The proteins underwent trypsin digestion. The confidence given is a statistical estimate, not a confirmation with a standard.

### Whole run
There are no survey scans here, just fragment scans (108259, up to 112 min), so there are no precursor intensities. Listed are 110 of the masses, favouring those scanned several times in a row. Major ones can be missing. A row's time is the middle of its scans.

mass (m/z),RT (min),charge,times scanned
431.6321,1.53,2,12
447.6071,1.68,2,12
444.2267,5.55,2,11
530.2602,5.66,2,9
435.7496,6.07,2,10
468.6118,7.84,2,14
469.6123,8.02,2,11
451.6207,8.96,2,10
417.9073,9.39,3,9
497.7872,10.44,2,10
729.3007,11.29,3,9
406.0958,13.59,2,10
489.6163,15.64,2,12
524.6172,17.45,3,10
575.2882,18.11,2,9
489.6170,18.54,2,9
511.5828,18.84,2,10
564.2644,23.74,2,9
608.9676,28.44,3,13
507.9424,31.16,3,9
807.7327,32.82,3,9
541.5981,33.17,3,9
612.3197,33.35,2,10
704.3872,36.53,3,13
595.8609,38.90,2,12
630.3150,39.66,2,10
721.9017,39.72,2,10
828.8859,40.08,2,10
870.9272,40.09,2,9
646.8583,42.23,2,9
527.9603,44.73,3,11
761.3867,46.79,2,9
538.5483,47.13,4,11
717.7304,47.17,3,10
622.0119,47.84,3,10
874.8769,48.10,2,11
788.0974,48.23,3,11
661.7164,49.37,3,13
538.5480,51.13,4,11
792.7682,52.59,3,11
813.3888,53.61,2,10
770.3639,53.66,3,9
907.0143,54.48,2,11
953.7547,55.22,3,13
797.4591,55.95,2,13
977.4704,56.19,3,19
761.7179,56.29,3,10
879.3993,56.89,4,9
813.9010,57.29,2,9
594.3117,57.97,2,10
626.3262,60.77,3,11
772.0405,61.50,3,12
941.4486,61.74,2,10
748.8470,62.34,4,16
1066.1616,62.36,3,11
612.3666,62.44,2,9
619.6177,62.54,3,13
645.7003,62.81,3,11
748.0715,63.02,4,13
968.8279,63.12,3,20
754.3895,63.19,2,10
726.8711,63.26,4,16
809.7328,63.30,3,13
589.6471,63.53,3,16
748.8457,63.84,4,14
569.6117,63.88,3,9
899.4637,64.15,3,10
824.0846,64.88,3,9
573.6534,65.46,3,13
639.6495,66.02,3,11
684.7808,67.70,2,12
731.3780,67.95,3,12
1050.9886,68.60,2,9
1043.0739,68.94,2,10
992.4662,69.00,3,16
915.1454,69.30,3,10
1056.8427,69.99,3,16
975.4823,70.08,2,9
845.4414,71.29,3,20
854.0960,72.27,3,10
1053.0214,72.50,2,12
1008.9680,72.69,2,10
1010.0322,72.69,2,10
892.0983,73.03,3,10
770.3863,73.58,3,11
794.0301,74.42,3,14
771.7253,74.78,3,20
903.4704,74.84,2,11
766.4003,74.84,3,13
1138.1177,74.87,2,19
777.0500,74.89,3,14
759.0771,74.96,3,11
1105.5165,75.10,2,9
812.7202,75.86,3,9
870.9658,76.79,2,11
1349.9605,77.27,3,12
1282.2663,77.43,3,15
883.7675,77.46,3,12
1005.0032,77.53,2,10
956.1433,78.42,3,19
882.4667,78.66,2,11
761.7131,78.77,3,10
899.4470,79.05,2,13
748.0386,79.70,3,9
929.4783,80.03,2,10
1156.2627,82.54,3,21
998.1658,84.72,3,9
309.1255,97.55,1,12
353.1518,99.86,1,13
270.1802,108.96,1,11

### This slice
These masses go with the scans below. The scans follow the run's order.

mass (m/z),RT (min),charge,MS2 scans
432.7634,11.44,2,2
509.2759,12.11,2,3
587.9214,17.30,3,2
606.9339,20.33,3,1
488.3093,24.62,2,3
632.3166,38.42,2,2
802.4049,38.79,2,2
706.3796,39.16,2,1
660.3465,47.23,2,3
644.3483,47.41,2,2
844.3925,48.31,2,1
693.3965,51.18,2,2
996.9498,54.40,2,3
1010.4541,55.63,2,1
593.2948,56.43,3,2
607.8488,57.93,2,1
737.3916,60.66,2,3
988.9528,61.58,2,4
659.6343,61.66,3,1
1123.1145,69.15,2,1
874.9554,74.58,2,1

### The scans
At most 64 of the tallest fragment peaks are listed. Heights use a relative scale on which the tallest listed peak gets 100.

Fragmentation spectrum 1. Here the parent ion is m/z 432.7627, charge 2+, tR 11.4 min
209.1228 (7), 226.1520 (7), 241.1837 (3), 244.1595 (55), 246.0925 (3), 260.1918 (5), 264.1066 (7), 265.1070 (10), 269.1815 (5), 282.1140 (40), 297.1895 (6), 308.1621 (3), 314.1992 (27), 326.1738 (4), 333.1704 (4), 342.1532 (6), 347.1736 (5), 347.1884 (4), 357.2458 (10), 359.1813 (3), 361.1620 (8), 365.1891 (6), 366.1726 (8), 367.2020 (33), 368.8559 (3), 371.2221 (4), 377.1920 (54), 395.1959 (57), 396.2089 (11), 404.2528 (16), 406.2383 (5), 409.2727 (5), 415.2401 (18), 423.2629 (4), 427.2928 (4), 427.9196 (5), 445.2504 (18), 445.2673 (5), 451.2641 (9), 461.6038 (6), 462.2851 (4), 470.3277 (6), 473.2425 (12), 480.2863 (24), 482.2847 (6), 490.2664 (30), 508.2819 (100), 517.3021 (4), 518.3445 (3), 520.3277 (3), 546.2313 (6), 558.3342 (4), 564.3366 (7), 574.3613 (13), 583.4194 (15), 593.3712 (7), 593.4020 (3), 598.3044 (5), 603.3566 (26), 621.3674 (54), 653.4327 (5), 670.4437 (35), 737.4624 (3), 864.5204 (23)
Proposed peptide: GHSLILPK - 0.95
What each peak is:
| m/z | ion |
|---|---|
| 508.2819 | b5 |
| 395.1959 | b4 |
| 244.1595 | y2 |
| 377.1920 | b4-H2O |
| 621.3674 | b6 |
| 282.1140 | b3 |
| 670.4437 | y6 |
| 367.2020 | a4 |
| 490.2664 | b5-H2O |
| 603.3566 | b6-H2O |
| 480.2863 | a5 |
| 864.5204 | precursor |
| 404.2528 | y7 2+ |
| 583.4194 | y5 |
| 357.2458 | y3 |
| 451.2641 | internal HSLI |
| 226.1520 | y2-H2O |
| 264.1066 | b3-H2O |
| 593.3712 | a6 |
| 470.3277 | y4 |

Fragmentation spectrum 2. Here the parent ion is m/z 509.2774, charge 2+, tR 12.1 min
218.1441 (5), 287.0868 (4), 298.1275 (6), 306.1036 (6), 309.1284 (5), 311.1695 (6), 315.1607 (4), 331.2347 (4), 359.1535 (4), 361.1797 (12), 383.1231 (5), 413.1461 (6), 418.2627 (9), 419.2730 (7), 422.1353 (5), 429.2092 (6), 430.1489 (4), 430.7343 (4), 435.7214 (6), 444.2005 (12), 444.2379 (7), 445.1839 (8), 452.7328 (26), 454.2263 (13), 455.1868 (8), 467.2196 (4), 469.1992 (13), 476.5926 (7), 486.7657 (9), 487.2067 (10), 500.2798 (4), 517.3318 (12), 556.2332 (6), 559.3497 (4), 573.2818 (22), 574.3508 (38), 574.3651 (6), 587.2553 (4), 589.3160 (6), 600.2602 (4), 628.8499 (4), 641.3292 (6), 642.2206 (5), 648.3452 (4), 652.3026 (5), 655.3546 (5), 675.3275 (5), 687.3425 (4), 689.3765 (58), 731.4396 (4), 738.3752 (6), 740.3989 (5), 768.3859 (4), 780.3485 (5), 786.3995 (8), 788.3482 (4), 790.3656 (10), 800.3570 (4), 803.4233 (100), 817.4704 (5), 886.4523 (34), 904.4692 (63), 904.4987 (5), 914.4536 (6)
Proposed peptide: ITNDGVSIAK - 0.99
What each peak is:
| m/z | ion |
|---|---|
| 803.4233 | y8 |
| 904.4692 | y9 |
| 689.3765 | y7 |
| 574.3508 | y6 |
| 886.4523 | y9-H2O |
| 452.7328 | y9 2+ |
| 444.2005 | b4 |
| 517.3318 | y5 |
| 418.2627 | y4 |
| 786.3995 | y8-NH3 |
| 311.1695 | b3-H2O |
| 359.1535 | internal DGVS |
| 331.2347 | y3 |
| 500.2798 | precursor-H2O 2+ |

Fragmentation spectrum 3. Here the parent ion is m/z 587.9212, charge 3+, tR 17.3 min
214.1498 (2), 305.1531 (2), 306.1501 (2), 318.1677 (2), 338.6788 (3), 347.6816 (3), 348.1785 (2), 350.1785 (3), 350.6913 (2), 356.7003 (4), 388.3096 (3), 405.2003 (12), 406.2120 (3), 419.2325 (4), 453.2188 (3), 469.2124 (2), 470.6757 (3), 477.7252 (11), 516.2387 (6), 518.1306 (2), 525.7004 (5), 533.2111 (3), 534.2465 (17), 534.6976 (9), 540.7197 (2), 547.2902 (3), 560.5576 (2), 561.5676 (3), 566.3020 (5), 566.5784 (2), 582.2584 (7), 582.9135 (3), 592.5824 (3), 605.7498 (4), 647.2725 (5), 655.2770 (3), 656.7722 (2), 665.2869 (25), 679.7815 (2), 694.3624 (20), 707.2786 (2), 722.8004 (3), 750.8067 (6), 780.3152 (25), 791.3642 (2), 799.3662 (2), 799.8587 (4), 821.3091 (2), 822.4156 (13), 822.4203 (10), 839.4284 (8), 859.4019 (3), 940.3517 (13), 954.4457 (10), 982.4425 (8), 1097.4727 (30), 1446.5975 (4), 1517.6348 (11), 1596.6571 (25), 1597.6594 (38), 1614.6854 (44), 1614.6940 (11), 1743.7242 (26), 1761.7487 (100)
Proposed peptide: FPAHLQQC(+57.02)DMESNGK - 0.99
What each peak is:
| m/z | ion |
|---|---|
| 1761.7487 | precursor |
| 1597.6594 | b14-H2O |
| 1097.4727 | b9 |
| 665.2869 | y6 |
| 1596.6571 | y14-H2O |
| 780.3152 | y7 |
| 694.3624 | b6 |
| 534.2465 | y5 |
| 940.3517 | y8 |
| 405.2003 | y4 |
| 1517.6348 | y13 |
| 1614.6940 | y14 |
| 822.4203 | b7 |
| 534.6976 | y9 2+ |
| 982.4425 | b8 |
| 582.2584 | precursor-NH3 3+ |
| 516.2387 | y5-H2O |
| 750.8067 | y13-NH3 2+ |
| 566.3020 | b5 |
| 647.2725 | y6-H2O |
| 525.7004 | y9-H2O 2+ |
| 1446.5975 | y12 |
| 605.7498 | b10-H2O 2+ |
| 655.2770 | y11 2+ |
| 470.6757 | y8 2+ |
| 547.2902 | internal PAHLQ |
| 722.8004 | b12 2+ |
| 338.6788 | b6-H2O 2+ |
| 347.6816 | b6 2+ |
| 453.2188 | b4 |
| 540.7197 | b9-NH3 2+ |

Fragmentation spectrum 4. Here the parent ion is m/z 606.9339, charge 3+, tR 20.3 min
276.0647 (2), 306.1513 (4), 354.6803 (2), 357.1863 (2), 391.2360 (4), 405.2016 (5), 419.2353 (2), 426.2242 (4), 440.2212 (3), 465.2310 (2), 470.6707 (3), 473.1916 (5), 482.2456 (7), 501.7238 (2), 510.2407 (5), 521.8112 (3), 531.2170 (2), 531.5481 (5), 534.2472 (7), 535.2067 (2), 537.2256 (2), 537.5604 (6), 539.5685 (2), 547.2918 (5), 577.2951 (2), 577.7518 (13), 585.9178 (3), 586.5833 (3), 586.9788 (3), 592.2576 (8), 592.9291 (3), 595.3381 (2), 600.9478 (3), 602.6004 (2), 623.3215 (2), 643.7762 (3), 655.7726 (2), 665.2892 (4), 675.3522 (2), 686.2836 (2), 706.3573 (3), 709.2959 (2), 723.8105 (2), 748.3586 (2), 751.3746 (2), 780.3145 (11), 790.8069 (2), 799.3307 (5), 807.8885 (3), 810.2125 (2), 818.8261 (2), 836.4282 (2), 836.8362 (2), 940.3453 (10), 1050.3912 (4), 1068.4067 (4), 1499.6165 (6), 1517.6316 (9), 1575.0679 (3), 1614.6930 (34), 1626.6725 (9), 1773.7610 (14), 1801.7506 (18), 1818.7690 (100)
Compared with scan 3, this peptide measures about 57.04 Da heavier. The peaks in common include scan 3's y4, y5, y6, y7, y8, y8 2+, y13 and y14.
Proposed peptide: (+57.02)-FPAHLQQC(+57.02)DMESNGK - 0.85
What each peak is:
| m/z | ion |
|---|---|
| 1818.7690 | precursor |
| 1614.6930 | y14 |
| 577.7518 | b9 2+ |
| 780.3145 | y7 |
| 940.3453 | y8 |
| 1517.6316 | y13 |
| 482.2456 | a4 |
| 534.2472 | y5 |
| 1499.6165 | y13-H2O |
| 405.2016 | y4 |
| 799.3307 | b13-H2O 2+ |
| 510.2407 | b4 |
| 547.2918 | internal PAHLQ |
| 1068.4067 | y9 |
| 1050.3912 | y9-H2O |
| 665.2892 | y6 |
| 306.1513 | internal PAH |
| 470.6707 | y8 2+ |
| 440.2212 | b7 2+ |
| 723.8105 | y12 2+ |
| 623.3215 | b5 |
| 836.8362 | b14 2+ |
| 675.3522 | internal PAHLQQ |
| 419.2353 | internal PAHL |
| 751.3746 | b6 |

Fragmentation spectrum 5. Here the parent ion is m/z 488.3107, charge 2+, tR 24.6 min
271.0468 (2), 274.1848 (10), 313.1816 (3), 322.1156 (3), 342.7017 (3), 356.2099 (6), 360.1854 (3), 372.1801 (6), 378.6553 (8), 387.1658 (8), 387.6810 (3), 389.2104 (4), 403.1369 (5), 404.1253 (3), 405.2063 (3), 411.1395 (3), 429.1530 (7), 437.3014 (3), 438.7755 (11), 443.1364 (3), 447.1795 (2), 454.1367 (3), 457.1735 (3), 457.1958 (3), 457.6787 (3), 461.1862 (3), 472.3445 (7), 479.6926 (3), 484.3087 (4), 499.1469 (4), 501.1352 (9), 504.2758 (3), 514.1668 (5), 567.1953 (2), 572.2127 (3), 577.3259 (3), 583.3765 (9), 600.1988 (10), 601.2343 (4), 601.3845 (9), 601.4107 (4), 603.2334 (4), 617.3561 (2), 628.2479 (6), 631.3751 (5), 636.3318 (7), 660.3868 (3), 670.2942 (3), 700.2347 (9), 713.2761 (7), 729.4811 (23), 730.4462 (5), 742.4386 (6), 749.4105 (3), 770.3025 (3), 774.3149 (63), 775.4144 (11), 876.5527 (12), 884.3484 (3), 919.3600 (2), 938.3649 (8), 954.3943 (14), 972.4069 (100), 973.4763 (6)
Proposed peptide: VFKELLVK - 0.90
What each peak is:
| m/z | ion |
|---|---|
| 729.4811 | y6 |
| 876.5527 | y7 |
| 438.7755 | y7 2+ |
| 601.3845 | y5 |
| 583.3765 | y5-H2O |
| 472.3445 | y4 |
| 730.4462 | b6 |
| 504.2758 | b4 |
| 617.3561 | b5 |

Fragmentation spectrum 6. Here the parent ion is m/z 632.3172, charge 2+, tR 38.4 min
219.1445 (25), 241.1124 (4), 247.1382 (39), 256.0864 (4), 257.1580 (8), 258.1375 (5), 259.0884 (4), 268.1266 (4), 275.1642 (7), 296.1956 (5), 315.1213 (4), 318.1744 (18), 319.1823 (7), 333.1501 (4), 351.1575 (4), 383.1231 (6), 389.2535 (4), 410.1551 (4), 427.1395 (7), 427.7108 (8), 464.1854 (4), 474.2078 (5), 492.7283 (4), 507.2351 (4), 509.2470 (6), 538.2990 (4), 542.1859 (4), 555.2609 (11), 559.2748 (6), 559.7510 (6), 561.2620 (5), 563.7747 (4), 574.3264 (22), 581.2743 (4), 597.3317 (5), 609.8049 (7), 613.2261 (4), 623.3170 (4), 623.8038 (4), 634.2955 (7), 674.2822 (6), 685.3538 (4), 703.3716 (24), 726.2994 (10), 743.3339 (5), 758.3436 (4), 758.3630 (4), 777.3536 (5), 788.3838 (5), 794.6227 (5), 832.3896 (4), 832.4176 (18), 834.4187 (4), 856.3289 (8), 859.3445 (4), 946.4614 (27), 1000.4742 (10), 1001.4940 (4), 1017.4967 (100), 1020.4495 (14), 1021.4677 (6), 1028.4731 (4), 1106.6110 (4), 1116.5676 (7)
Proposed peptide: FVANEEWLQK - 0.99
What each peak is:
| m/z | ion |
|---|---|
| 1017.4967 | y8 |
| 247.1382 | b2 |
| 946.4614 | y7 |
| 219.1445 | a2 |
| 703.3716 | y5 |
| 574.3264 | y4 |
| 832.4176 | y6 |
| 318.1744 | b3 |
| 1000.4742 | y8-NH3 |
| 257.1580 | y2-H2O |
| 1116.5676 | y9 |
| 509.2470 | y8 2+ |
| 561.2620 | b5 |
| 623.3170 | precursor-H2O 2+ |
| 859.3445 | b7-NH3 |
| 685.3538 | y5-H2O |
| 623.8038 | precursor-NH3 2+ |

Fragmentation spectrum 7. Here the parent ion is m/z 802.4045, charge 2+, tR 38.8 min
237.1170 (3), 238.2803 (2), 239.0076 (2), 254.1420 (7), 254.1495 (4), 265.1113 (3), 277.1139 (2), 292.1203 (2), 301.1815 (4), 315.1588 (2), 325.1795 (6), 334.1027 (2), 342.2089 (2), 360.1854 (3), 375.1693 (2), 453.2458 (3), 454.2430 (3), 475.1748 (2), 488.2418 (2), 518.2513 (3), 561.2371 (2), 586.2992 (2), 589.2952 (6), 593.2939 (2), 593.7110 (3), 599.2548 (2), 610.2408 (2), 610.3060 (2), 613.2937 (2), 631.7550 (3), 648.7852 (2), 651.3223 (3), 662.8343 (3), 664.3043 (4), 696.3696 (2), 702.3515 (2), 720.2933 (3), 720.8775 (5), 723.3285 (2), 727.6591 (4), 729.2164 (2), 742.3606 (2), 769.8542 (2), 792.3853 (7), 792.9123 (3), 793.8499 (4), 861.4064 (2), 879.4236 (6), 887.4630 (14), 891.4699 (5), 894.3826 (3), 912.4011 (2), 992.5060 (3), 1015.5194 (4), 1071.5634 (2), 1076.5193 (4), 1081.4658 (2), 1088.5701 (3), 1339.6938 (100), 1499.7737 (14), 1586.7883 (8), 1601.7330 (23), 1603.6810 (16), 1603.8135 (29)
Proposed peptide: YTPGVAQPC(+57.02)LEIQK - 0.55
What each peak is:
| m/z | ion |
|---|---|
| 1339.6938 | y12 |
| 1603.8135 | precursor |
| 887.4630 | y7 |
| 589.2952 | b6 |
| 720.8775 | y13 2+ |
| 254.1495 | internal PGV |
| 1015.5194 | y8 |
| 518.2513 | b5 |
| 453.2458 | internal PGVAQ |

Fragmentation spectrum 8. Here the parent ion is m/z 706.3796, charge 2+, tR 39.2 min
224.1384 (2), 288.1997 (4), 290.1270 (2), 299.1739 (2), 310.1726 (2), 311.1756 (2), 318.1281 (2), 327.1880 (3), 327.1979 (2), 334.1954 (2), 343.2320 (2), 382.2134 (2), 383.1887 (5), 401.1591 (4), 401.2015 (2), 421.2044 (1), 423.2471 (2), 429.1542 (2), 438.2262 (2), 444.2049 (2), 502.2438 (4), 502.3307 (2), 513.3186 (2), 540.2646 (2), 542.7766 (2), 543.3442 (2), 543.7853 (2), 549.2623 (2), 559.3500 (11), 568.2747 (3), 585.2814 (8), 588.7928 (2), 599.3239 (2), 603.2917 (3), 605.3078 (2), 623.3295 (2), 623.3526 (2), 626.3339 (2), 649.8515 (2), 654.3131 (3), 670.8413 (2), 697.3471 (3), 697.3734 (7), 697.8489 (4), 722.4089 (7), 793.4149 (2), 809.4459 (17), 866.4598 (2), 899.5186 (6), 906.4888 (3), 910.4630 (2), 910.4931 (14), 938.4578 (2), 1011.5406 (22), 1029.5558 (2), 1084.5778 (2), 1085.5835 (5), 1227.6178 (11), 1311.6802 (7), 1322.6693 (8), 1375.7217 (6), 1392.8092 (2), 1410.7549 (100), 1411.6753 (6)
Proposed peptide: VNLAFDKEALYK as its M+1 isotope - 0.70
What each peak is:
| m/z | ion |
|---|---|
| 1410.7549 | precursor |
| 1311.6802 | y11 |
| 697.3734 | precursor-NH3 2+ |
| 1085.5835 | y9 M+1 |
| 623.3295 | y5 |
| 1084.5778 | y9 |
| 599.3239 | y10 2+ |
| 310.1726 | y2 |
| 423.2471 | y3 |
| 327.1979 | b3 |
| 866.4598 | y7 |
| 542.7766 | y9 2+ |

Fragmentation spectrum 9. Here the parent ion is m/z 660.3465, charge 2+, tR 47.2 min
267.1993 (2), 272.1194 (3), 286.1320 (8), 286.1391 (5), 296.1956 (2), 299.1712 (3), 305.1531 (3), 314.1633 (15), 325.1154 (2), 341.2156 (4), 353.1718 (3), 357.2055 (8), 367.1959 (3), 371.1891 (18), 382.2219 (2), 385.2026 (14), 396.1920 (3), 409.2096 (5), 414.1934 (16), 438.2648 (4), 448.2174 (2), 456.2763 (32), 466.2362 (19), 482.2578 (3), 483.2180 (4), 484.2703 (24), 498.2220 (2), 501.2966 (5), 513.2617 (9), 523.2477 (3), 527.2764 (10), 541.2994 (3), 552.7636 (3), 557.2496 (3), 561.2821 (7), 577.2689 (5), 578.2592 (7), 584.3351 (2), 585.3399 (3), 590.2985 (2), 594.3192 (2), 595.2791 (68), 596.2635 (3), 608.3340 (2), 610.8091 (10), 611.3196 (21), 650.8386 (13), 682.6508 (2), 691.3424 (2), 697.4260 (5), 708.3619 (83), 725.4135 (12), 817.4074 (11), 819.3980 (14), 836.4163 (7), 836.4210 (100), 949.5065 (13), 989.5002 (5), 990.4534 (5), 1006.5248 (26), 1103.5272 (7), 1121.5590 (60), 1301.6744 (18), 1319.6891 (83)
Proposed peptide: VVDGLQIEGSFR - 0.99
What each peak is:
| m/z | ion |
|---|---|
| 836.4210 | y7 |
| 708.3619 | y6 |
| 1319.6891 | precursor |
| 595.2791 | y5 |
| 1121.5590 | y10 |
| 456.2763 | a5 |
| 1006.5248 | y9 |
| 484.2703 | b5 |
| 466.2362 | y4 |
| 371.1891 | b4 |
| 414.1934 | internal DGLQ |
| 314.1633 | b3 |
| 385.2026 | internal VDGL |
| 819.3980 | y7-NH3 |
| 949.5065 | y8 |
| 725.4135 | b7 |
| 610.8091 | y11 2+ |
| 1103.5272 | y10-H2O |
| 578.2592 | y5-NH3 |
| 561.2821 | y10 2+ |
| 989.5002 | y9-NH3 |
| 286.1391 | internal DGL |
| 577.2689 | y5-H2O |
| 552.7636 | y10-NH3 2+ |
| 299.1712 | internal GLQ |
| 691.3424 | y6-NH3 |
| 594.3192 | b6-H2O |

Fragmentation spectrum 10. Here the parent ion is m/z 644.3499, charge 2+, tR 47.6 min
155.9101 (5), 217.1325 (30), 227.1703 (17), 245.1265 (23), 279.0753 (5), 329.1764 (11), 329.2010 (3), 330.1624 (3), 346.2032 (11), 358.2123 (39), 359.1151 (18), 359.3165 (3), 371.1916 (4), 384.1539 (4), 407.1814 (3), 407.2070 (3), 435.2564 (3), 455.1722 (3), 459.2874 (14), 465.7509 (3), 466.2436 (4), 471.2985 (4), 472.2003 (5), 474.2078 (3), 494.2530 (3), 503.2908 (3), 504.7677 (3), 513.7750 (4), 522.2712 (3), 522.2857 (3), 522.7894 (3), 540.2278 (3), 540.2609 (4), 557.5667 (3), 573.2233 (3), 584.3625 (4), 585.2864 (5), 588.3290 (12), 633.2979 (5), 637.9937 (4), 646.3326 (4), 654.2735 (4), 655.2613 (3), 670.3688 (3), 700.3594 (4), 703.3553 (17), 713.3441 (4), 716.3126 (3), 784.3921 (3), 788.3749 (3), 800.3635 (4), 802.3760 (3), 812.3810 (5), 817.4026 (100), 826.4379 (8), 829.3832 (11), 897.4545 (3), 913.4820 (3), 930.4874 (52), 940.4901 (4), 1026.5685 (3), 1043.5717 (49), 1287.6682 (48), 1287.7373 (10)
Proposed peptide: MILINDELQAK - 0.99
What each peak is:
| m/z | ion |
|---|---|
| 817.4026 | y7 |
| 930.4874 | y8 |
| 1043.5717 | y9 |
| 358.2123 | b3 |
| 217.1325 | a2 |
| 245.1265 | b2 |
| 359.1151 | internal NDE |
| 703.3553 | y6 |
| 459.2874 | y4 |
| 588.3290 | y5 |
| 346.2032 | y3 |
| 329.1764 | y3-NH3 |
| 472.2003 | internal INDE |
| 812.3810 | b7-NH3 |
| 700.3594 | b6 |
| 371.1916 | internal ELQ |
| 513.7750 | y9-NH3 2+ |
| 471.2985 | b4 |
| 800.3635 | y7-NH3 |
| 522.7894 | y9 2+ M+1 |
| 465.7509 | y8 2+ |
| 522.2857 | y9 2+ |

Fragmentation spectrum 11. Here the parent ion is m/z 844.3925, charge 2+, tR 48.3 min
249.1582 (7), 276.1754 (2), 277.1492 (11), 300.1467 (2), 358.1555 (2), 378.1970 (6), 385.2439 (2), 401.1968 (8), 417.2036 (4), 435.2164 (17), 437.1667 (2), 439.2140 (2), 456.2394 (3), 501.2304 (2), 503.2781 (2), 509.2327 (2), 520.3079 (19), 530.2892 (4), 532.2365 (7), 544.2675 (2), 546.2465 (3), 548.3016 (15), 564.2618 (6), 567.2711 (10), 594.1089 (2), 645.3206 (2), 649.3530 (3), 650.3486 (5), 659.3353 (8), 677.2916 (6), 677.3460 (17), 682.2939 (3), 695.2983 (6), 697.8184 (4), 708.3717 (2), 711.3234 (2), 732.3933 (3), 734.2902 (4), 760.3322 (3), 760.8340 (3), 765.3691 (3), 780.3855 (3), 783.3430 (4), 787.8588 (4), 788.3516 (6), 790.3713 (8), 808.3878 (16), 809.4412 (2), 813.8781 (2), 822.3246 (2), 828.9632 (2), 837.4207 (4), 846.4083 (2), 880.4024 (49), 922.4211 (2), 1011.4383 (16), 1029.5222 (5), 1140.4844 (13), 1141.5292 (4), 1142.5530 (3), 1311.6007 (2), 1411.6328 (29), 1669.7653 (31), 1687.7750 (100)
Proposed peptide: LYTGLEMPTDEYQK - 0.99
What each peak is:
| m/z | ion |
|---|---|
| 1687.7750 | precursor |
| 880.4024 | y7 |
| 1411.6328 | y12 |
| 520.3079 | a5 |
| 677.3460 | b6 |
| 435.2164 | b4 |
| 808.3878 | b7 |
| 1011.4383 | y8 |
| 548.3016 | b5 |
| 1140.4844 | y9 |
| 277.1492 | b2 |
| 567.2711 | y4 |
| 659.3353 | b6-H2O |
| 790.3713 | b7-H2O |
| 401.1968 | internal TGLE |
| 249.1582 | a2 |
| 378.1970 | b3 |
| 783.3430 | y6 |
| 734.2902 | internal PTDEYQ |
| 530.2892 | b5-H2O |
| 787.8588 | y13 2+ |
| 417.2036 | b4-H2O |
| 697.8184 | y12-NH3 2+ |
| 780.3855 | a7 |
| 649.3530 | a6 |
| 682.2939 | y5 |

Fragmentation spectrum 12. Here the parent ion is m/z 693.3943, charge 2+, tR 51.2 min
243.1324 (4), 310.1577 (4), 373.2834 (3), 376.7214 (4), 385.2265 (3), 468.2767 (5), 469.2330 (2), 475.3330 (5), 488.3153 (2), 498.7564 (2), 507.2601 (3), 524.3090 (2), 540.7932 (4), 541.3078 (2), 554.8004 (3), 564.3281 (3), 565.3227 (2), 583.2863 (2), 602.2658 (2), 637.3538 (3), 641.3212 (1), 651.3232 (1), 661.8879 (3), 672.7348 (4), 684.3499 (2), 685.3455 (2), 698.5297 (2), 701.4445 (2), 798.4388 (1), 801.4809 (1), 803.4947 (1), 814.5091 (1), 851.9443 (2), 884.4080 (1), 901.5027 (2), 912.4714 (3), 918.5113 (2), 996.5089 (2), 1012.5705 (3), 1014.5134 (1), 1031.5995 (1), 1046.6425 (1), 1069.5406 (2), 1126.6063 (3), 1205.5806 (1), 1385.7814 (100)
Proposed peptide: none found

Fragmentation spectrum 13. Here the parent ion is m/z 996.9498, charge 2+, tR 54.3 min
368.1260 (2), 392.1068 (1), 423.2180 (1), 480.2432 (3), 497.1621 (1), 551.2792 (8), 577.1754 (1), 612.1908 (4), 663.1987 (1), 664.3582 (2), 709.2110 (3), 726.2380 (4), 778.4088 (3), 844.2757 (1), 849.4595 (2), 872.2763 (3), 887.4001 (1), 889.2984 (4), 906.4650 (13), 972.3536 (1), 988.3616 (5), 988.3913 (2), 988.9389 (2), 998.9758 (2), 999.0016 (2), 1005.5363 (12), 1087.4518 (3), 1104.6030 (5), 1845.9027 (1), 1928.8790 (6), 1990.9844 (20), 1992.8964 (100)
Proposed peptide: YGM(+15.99)EDNYVVGANIAGFEK - 0.99
What each peak is:
| m/z | ion |
|---|---|
| 1992.8964 | precursor |
| 906.4650 | y9 |
| 1005.5363 | y10 |
| 551.2792 | y5 |
| 988.3616 | b8 |
| 1104.6030 | y11 |
| 889.2984 | b7 |
| 726.2380 | b6 |
| 612.1908 | b5 |
| 480.2432 | y4 |
| 872.2763 | b7-NH3 |
| 1087.4518 | b9 |
| 709.2110 | b6-NH3 |
| 778.4088 | y7 |
| 849.4595 | y8 |
| 664.3582 | y6 |
| 368.1260 | b3 |
| 497.1621 | b4 |
| 423.2180 | y3 |

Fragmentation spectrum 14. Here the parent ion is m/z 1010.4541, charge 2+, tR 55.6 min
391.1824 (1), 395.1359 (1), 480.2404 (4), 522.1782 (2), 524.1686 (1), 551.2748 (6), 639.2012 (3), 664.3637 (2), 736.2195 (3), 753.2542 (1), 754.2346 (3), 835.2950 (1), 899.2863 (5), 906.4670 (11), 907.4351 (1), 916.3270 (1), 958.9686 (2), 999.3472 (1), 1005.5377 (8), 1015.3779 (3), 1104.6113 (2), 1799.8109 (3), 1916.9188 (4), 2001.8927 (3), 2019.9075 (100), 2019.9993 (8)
Against scan 13, the neutral mass is about 27.01 Da heavier. Recurring here: that scan's y4, y5, y6, y9, y10 and y11. Shifted by that mass: scan 13's b3 to 395.1359, b5 to 639.2012, b6 to 753.2542, b7 to 916.3270, b8 to 1015.3779.
Proposed peptide: (+43.01)-YGMEDNYVVGANIAGFEK - 0.80
What each peak is:
| m/z | ion |
|---|---|
| 2019.9075 | precursor |
| 906.4670 | y9 |
| 1005.5377 | y10 |
| 551.2748 | y5 |
| 899.2863 | b7-NH3 |
| 480.2404 | y4 |
| 736.2195 | b6-NH3 |
| 639.2012 | b5 |
| 1015.3779 | b8 |
| 1104.6113 | y11 |
| 664.3637 | y6 |
| 522.1782 | internal EDNY |
| 907.4351 | y17 2+ |
| 395.1359 | b3 |
| 916.3270 | b7 |
| 753.2542 | b6 |

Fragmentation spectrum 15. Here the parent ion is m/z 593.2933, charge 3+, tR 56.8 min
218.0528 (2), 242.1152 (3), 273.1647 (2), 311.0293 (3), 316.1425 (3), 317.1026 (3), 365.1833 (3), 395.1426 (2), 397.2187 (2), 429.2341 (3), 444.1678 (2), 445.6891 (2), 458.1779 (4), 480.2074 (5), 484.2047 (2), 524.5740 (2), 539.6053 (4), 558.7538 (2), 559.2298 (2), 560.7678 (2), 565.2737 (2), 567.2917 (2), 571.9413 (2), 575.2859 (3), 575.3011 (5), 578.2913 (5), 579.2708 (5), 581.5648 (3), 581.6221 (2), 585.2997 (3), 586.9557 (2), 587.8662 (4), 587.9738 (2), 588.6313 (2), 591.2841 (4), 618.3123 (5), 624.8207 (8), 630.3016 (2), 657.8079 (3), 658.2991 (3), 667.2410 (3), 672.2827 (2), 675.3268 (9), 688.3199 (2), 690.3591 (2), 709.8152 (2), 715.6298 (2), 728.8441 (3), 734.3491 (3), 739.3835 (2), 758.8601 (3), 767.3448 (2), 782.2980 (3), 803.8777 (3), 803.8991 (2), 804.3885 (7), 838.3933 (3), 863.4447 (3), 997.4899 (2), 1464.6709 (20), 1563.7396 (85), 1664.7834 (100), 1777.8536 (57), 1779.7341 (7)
Proposed peptide: ITVDDNIKNWVDMSK - 0.99
What each peak is:
| m/z | ion |
|---|---|
| 1664.7834 | y14 |
| 1563.7396 | y13 |
| 1464.6709 | y12 |
| 675.3268 | y11 2+ |
| 480.2074 | y4 |
| 365.1833 | y3 |
| 429.2341 | b4 |
| 658.2991 | b6 |
| 444.1678 | internal VDDN |
| 630.3016 | a6 |

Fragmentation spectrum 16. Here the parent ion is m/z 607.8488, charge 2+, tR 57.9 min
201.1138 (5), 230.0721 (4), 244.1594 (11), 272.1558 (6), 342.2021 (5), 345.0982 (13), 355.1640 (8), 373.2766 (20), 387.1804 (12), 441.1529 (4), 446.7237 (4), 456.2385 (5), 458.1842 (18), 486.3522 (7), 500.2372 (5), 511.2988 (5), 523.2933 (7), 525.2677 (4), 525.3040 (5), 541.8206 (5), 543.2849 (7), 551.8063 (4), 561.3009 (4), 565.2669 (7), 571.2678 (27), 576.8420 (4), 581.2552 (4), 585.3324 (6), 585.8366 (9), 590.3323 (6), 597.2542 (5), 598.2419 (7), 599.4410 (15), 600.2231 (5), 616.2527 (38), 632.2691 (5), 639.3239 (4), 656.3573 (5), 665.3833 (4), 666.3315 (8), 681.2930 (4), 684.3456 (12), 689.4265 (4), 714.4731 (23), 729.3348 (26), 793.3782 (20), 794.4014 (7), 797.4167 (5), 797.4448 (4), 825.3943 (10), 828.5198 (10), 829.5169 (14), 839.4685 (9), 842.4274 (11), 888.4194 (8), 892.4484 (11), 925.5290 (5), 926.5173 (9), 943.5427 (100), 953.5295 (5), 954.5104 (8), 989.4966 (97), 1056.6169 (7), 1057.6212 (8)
Proposed peptide: (+57.02)-TLDNDILLIK - 0.85
What each peak is:
| m/z | ion |
|---|---|
| 943.5427 | y8 |
| 616.2527 | b5 |
| 729.3348 | b6 |
| 714.4731 | y6 |
| 373.2766 | y3 |
| 458.1842 | internal LDND |
| 599.4410 | y5 |
| 345.0982 | internal DND |
| 387.1804 | b3 |
| 244.1594 | a2 |
| 842.4274 | b7 |
| 825.3943 | b7-NH3 |
| 828.5198 | y7 |
| 926.5173 | y8-NH3 |
| 1057.6212 | y9 M+1 |
| 486.3522 | y4 |
| 598.2419 | b5-H2O |
| 1056.6169 | y9 |
| 272.1558 | b2 |
| 342.2021 | internal DIL |
| 456.2385 | internal NDIL |
| 925.5290 | y8-H2O |

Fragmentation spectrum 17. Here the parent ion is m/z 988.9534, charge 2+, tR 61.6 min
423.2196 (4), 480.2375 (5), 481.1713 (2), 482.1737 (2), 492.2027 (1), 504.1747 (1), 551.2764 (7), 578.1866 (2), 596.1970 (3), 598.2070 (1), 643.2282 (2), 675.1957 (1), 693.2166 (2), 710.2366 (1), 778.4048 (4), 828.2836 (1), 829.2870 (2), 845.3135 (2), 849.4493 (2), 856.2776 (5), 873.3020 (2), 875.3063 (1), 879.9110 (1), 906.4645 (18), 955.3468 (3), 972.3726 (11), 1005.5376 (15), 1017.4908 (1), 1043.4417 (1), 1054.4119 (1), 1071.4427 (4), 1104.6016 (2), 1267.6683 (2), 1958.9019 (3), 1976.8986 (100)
Against scan 13, this peptide measures about 15.99 Da lighter. Shared peaks include that scan's y3, y4, y5, y7, y8, y9, y10 and y11. Shifted by that mass: scan 13's b4 to 481.1713, b5 to 596.1970, b6 to 710.2366, b7 to 873.3020, b8 to 972.3726.
Proposed peptide: YGMEDNYVVGANIAGFEK - 0.99
What each peak is:
| m/z | ion |
|---|---|
| 1976.8986 | precursor |
| 906.4645 | y9 |
| 1005.5376 | y10 |
| 972.3726 | b8 |
| 551.2764 | y5 |
| 480.2375 | y4 |
| 856.2776 | b7-NH3 |
| 423.2196 | y3 |
| 1071.4427 | b9 |
| 778.4048 | y7 |
| 955.3468 | b8-NH3 |
| 596.1970 | b5 |
| 873.3020 | b7 |
| 1104.6016 | y11 |
| 849.4493 | y8 |
| 845.3135 | a7 |
| 693.2166 | b6-NH3 |
| 1267.6683 | y12 |
| 481.1713 | b4 |
| 578.1866 | b5-H2O |
| 492.2027 | internal DNYV |
| 1054.4119 | b9-NH3 |
| 1043.4417 | a9 |
| 710.2366 | b6 |

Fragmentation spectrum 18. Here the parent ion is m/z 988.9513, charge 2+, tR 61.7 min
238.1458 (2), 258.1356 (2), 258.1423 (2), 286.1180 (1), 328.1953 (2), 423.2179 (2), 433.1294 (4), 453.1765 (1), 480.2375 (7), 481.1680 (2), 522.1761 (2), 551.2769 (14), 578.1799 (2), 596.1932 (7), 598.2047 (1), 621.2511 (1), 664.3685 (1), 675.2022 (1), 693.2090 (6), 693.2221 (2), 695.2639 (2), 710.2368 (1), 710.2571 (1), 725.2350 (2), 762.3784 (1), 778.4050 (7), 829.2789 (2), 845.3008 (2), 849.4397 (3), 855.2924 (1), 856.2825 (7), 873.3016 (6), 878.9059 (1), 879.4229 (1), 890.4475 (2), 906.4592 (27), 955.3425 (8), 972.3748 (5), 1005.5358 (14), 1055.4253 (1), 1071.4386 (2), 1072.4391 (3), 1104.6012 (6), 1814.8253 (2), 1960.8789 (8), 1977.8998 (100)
The same precursor as scan 17 and at about the same time. The peaks in common include scan 17's y3, y4, y5, y7, y8, y9, y10 and y11.
Proposed peptide: YGMEDNYVVGANIAGFEK - 0.99
What each peak is:
| m/z | ion |
|---|---|
| 906.4592 | y9 |
| 1005.5358 | y10 |
| 551.2769 | y5 |
| 955.3425 | b8-NH3 |
| 778.4050 | y7 |
| 480.2375 | y4 |
| 596.1932 | b5 |
| 856.2825 | b7-NH3 |
| 873.3016 | b7 |
| 1104.6012 | y11 |
| 972.3748 | b8 |
| 849.4397 | y8 |
| 423.2179 | y3 |
| 258.1423 | y2-H2O |
| 845.3008 | a7 |
| 522.1761 | internal EDNY |
| 693.2221 | b6-NH3 |
| 1071.4386 | b9 |
| 481.1680 | b4 |
| 578.1799 | b5-H2O |
| 710.2368 | b6 |
| 453.1765 | a4 |
| 855.2924 | b7-H2O |
| 664.3685 | y6 |
| 878.9059 | y16 2+ |

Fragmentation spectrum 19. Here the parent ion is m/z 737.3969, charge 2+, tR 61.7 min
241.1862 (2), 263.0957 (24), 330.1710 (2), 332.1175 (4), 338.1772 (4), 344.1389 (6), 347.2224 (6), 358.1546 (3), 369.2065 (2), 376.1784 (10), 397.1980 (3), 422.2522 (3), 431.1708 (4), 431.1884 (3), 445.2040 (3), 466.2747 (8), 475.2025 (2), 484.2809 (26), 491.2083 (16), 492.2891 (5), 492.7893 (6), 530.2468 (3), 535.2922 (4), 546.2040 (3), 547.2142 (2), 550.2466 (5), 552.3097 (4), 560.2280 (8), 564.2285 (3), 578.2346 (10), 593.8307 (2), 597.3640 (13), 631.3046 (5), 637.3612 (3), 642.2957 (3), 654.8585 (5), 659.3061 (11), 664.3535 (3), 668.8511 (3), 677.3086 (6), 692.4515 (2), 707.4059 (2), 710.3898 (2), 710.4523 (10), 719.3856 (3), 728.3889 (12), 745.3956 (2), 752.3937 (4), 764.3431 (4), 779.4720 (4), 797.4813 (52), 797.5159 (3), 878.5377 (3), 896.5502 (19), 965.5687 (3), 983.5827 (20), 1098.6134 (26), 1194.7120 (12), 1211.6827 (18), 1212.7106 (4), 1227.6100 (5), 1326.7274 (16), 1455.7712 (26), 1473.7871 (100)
Proposed peptide: FDLDSVSLLHTVK - 0.99
What each peak is:
| m/z | ion |
|---|---|
| 1473.7871 | precursor |
| 797.4813 | y7 |
| 484.2809 | y4 |
| 1098.6134 | y10 |
| 263.0957 | b2 |
| 983.5827 | y9 |
| 896.5502 | y8 |
| 1211.6827 | y11 |
| 1326.7274 | y12 |
| 491.2083 | b4 |
| 597.3640 | y5 |
| 728.3889 | precursor-H2O 2+ |
| 659.3061 | b6-H2O |
| 578.2346 | b5 |
| 376.1784 | b3 |
| 710.4523 | y6 |
| 560.2280 | b5-H2O |
| 466.2747 | y4-H2O |
| 347.2224 | y3 |
| 677.3086 | b6 |
| 550.2466 | a5 |
| 654.8585 | y12-H2O 2+ |
| 492.2891 | y9 2+ |
| 764.3431 | b7 |
| 338.1772 | internal HTV |
| 431.1708 | internal DLDS |
| 779.4720 | y7-H2O |
| 878.5377 | y8-H2O |
| 664.3535 | b12 2+ |
| 965.5687 | y9-H2O |
| 692.4515 | y6-H2O |

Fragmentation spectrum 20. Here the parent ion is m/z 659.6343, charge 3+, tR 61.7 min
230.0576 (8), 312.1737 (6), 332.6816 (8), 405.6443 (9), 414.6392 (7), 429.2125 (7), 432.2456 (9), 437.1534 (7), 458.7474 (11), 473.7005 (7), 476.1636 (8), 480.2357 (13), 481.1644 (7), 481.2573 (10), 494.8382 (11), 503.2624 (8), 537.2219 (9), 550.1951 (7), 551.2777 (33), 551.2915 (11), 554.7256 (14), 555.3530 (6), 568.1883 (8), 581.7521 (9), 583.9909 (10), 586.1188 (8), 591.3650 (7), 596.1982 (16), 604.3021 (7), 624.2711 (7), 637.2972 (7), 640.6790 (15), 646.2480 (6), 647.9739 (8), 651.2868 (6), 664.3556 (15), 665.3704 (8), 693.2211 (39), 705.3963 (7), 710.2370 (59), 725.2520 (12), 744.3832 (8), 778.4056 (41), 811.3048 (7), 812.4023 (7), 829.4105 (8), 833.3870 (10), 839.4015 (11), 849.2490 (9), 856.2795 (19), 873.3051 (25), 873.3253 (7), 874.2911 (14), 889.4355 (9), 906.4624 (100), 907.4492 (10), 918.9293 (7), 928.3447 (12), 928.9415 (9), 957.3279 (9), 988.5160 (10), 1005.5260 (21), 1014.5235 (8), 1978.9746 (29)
The same neutral mass as scan 18, at another charge and at about the same time. The peaks in common include scan 18's b6, b7, y4, y5, y6, y7, y9 and y10.
Proposed peptide: YGMEDNYVVGANIAGFEK - 0.99
What each peak is:
| m/z | ion |
|---|---|
| 906.4624 | y9 |
| 710.2370 | b6 |
| 778.4056 | y7 |
| 693.2211 | b6-NH3 |
| 551.2777 | y5 |
| 873.3051 | b7 |
| 1005.5260 | y10 |
| 856.2795 | b7-NH3 |
| 596.1982 | b5 |
| 664.3556 | y6 |
| 480.2357 | y4 |
| 988.5160 | y10-NH3 |
| 889.4355 | y9-NH3 |
| 503.2624 | y10 2+ |
| 332.6816 | y6 2+ |
| 481.1644 | b4 |

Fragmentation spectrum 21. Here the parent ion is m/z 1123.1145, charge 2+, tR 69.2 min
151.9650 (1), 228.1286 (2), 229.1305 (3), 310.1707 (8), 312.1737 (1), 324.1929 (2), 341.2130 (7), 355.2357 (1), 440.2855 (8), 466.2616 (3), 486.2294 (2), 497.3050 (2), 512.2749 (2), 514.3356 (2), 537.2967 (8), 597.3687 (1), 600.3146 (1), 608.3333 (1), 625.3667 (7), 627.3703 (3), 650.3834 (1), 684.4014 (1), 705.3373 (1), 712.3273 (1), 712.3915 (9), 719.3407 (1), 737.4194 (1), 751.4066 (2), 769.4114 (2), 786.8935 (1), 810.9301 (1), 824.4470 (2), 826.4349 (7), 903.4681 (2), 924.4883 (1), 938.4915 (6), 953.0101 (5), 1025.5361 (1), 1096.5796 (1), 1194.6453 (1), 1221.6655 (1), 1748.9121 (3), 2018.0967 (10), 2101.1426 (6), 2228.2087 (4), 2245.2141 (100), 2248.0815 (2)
Proposed peptide: NIIVGQSGGPTAVINSSLAGVYK - 0.99
What each peak is:
| m/z | ion |
|---|---|
| 2245.2141 | precursor |
| 2018.0967 | y21 |
| 712.3915 | b7 |
| 440.2855 | b4 |
| 537.2967 | y5 |
| 310.1707 | y2 |
| 341.2130 | b3 |
| 826.4349 | b9 |
| 625.3667 | b6 |
| 938.4915 | y9 |
| 953.0101 | y20 2+ |
| 1748.9121 | y18 |
| 466.2616 | y4 |
| 824.4470 | y8 |
| 497.3050 | b5 |
| 903.4681 | y19 2+ |
| 228.1286 | b2 |
| 751.4066 | b8-H2O |
| 769.4114 | b8 |
| 324.1929 | b3-NH3 |
| 608.3333 | b6-NH3 |
| 650.3834 | y6 |
| 684.4014 | a7 |
| 597.3687 | a6 |
| 1221.6655 | y12 |
| 737.4194 | y7 |
| 810.9301 | y17 2+ |
| 1194.6453 | b13 |

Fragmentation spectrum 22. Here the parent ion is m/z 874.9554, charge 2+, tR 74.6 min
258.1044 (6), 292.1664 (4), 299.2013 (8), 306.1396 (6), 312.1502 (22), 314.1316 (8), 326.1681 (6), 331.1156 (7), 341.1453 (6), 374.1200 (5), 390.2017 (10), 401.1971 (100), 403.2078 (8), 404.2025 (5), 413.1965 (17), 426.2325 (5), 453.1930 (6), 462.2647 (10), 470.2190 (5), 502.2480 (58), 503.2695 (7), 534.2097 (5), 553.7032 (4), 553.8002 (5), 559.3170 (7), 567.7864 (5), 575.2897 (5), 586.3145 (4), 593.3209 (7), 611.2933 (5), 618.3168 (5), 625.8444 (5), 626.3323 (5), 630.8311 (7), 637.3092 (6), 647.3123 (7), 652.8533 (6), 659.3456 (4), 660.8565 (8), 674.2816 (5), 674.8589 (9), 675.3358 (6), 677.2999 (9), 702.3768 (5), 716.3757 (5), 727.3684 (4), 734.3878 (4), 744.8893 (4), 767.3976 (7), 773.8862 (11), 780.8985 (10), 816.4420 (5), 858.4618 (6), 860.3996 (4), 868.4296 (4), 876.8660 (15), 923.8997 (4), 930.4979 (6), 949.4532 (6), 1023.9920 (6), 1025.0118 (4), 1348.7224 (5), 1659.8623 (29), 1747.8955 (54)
Proposed peptide: GIKYPIADFEITPDVA - 0.99
What each peak is:
| m/z | ion |
|---|---|
| 401.1971 | y4 |
| 502.2480 | y5 |
| 1659.8623 | b15 |
| 312.1502 | internal PDV |
| 413.1965 | internal TPDV |
| 780.8985 | b14 2+ |
| 390.2017 | internal FEI |
| 462.2647 | b4 |
| 674.8589 | b12 2+ |
| 314.1316 | internal TPD |
| 299.2013 | b3 |
| 503.2695 | b9 2+ |
| 559.3170 | b5 |
| 858.4618 | b8 |
| 567.7864 | b10 2+ |
| 1348.7224 | b12 |

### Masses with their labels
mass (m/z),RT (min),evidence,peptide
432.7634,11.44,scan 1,GHSLILPK
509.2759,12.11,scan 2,ITNDGVSIAK
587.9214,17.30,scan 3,FPAHLQQC(+57.02)DMESNGK
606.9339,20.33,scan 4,(+57.02)-FPAHLQQC(+57.02)DMESNGK
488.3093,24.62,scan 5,VFKELLVK
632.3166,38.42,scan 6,FVANEEWLQK
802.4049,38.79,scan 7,YTPGVAQPC(+57.02)LEIQK (uncertain)
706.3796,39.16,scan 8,VNLAFDKEALYK as its M+1 isotope (uncertain)
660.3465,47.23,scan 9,VVDGLQIEGSFR
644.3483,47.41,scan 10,MILINDELQAK
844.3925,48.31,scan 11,LYTGLEMPTDEYQK
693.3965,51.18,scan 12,unlabelled
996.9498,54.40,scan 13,YGM(+15.99)EDNYVVGANIAGFEK
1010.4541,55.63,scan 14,(+43.01)-YGMEDNYVVGANIAGFEK (uncertain)
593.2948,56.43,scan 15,ITVDDNIKNWVDMSK
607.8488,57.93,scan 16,(+57.02)-TLDNDILLIK
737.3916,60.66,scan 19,FDLDSVSLLHTVK
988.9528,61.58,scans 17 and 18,YGMEDNYVVGANIAGFEK
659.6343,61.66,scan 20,YGMEDNYVVGANIAGFEK
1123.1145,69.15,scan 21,NIIVGQSGGPTAVINSSLAGVYK
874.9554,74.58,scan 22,GIKYPIADFEITPDVA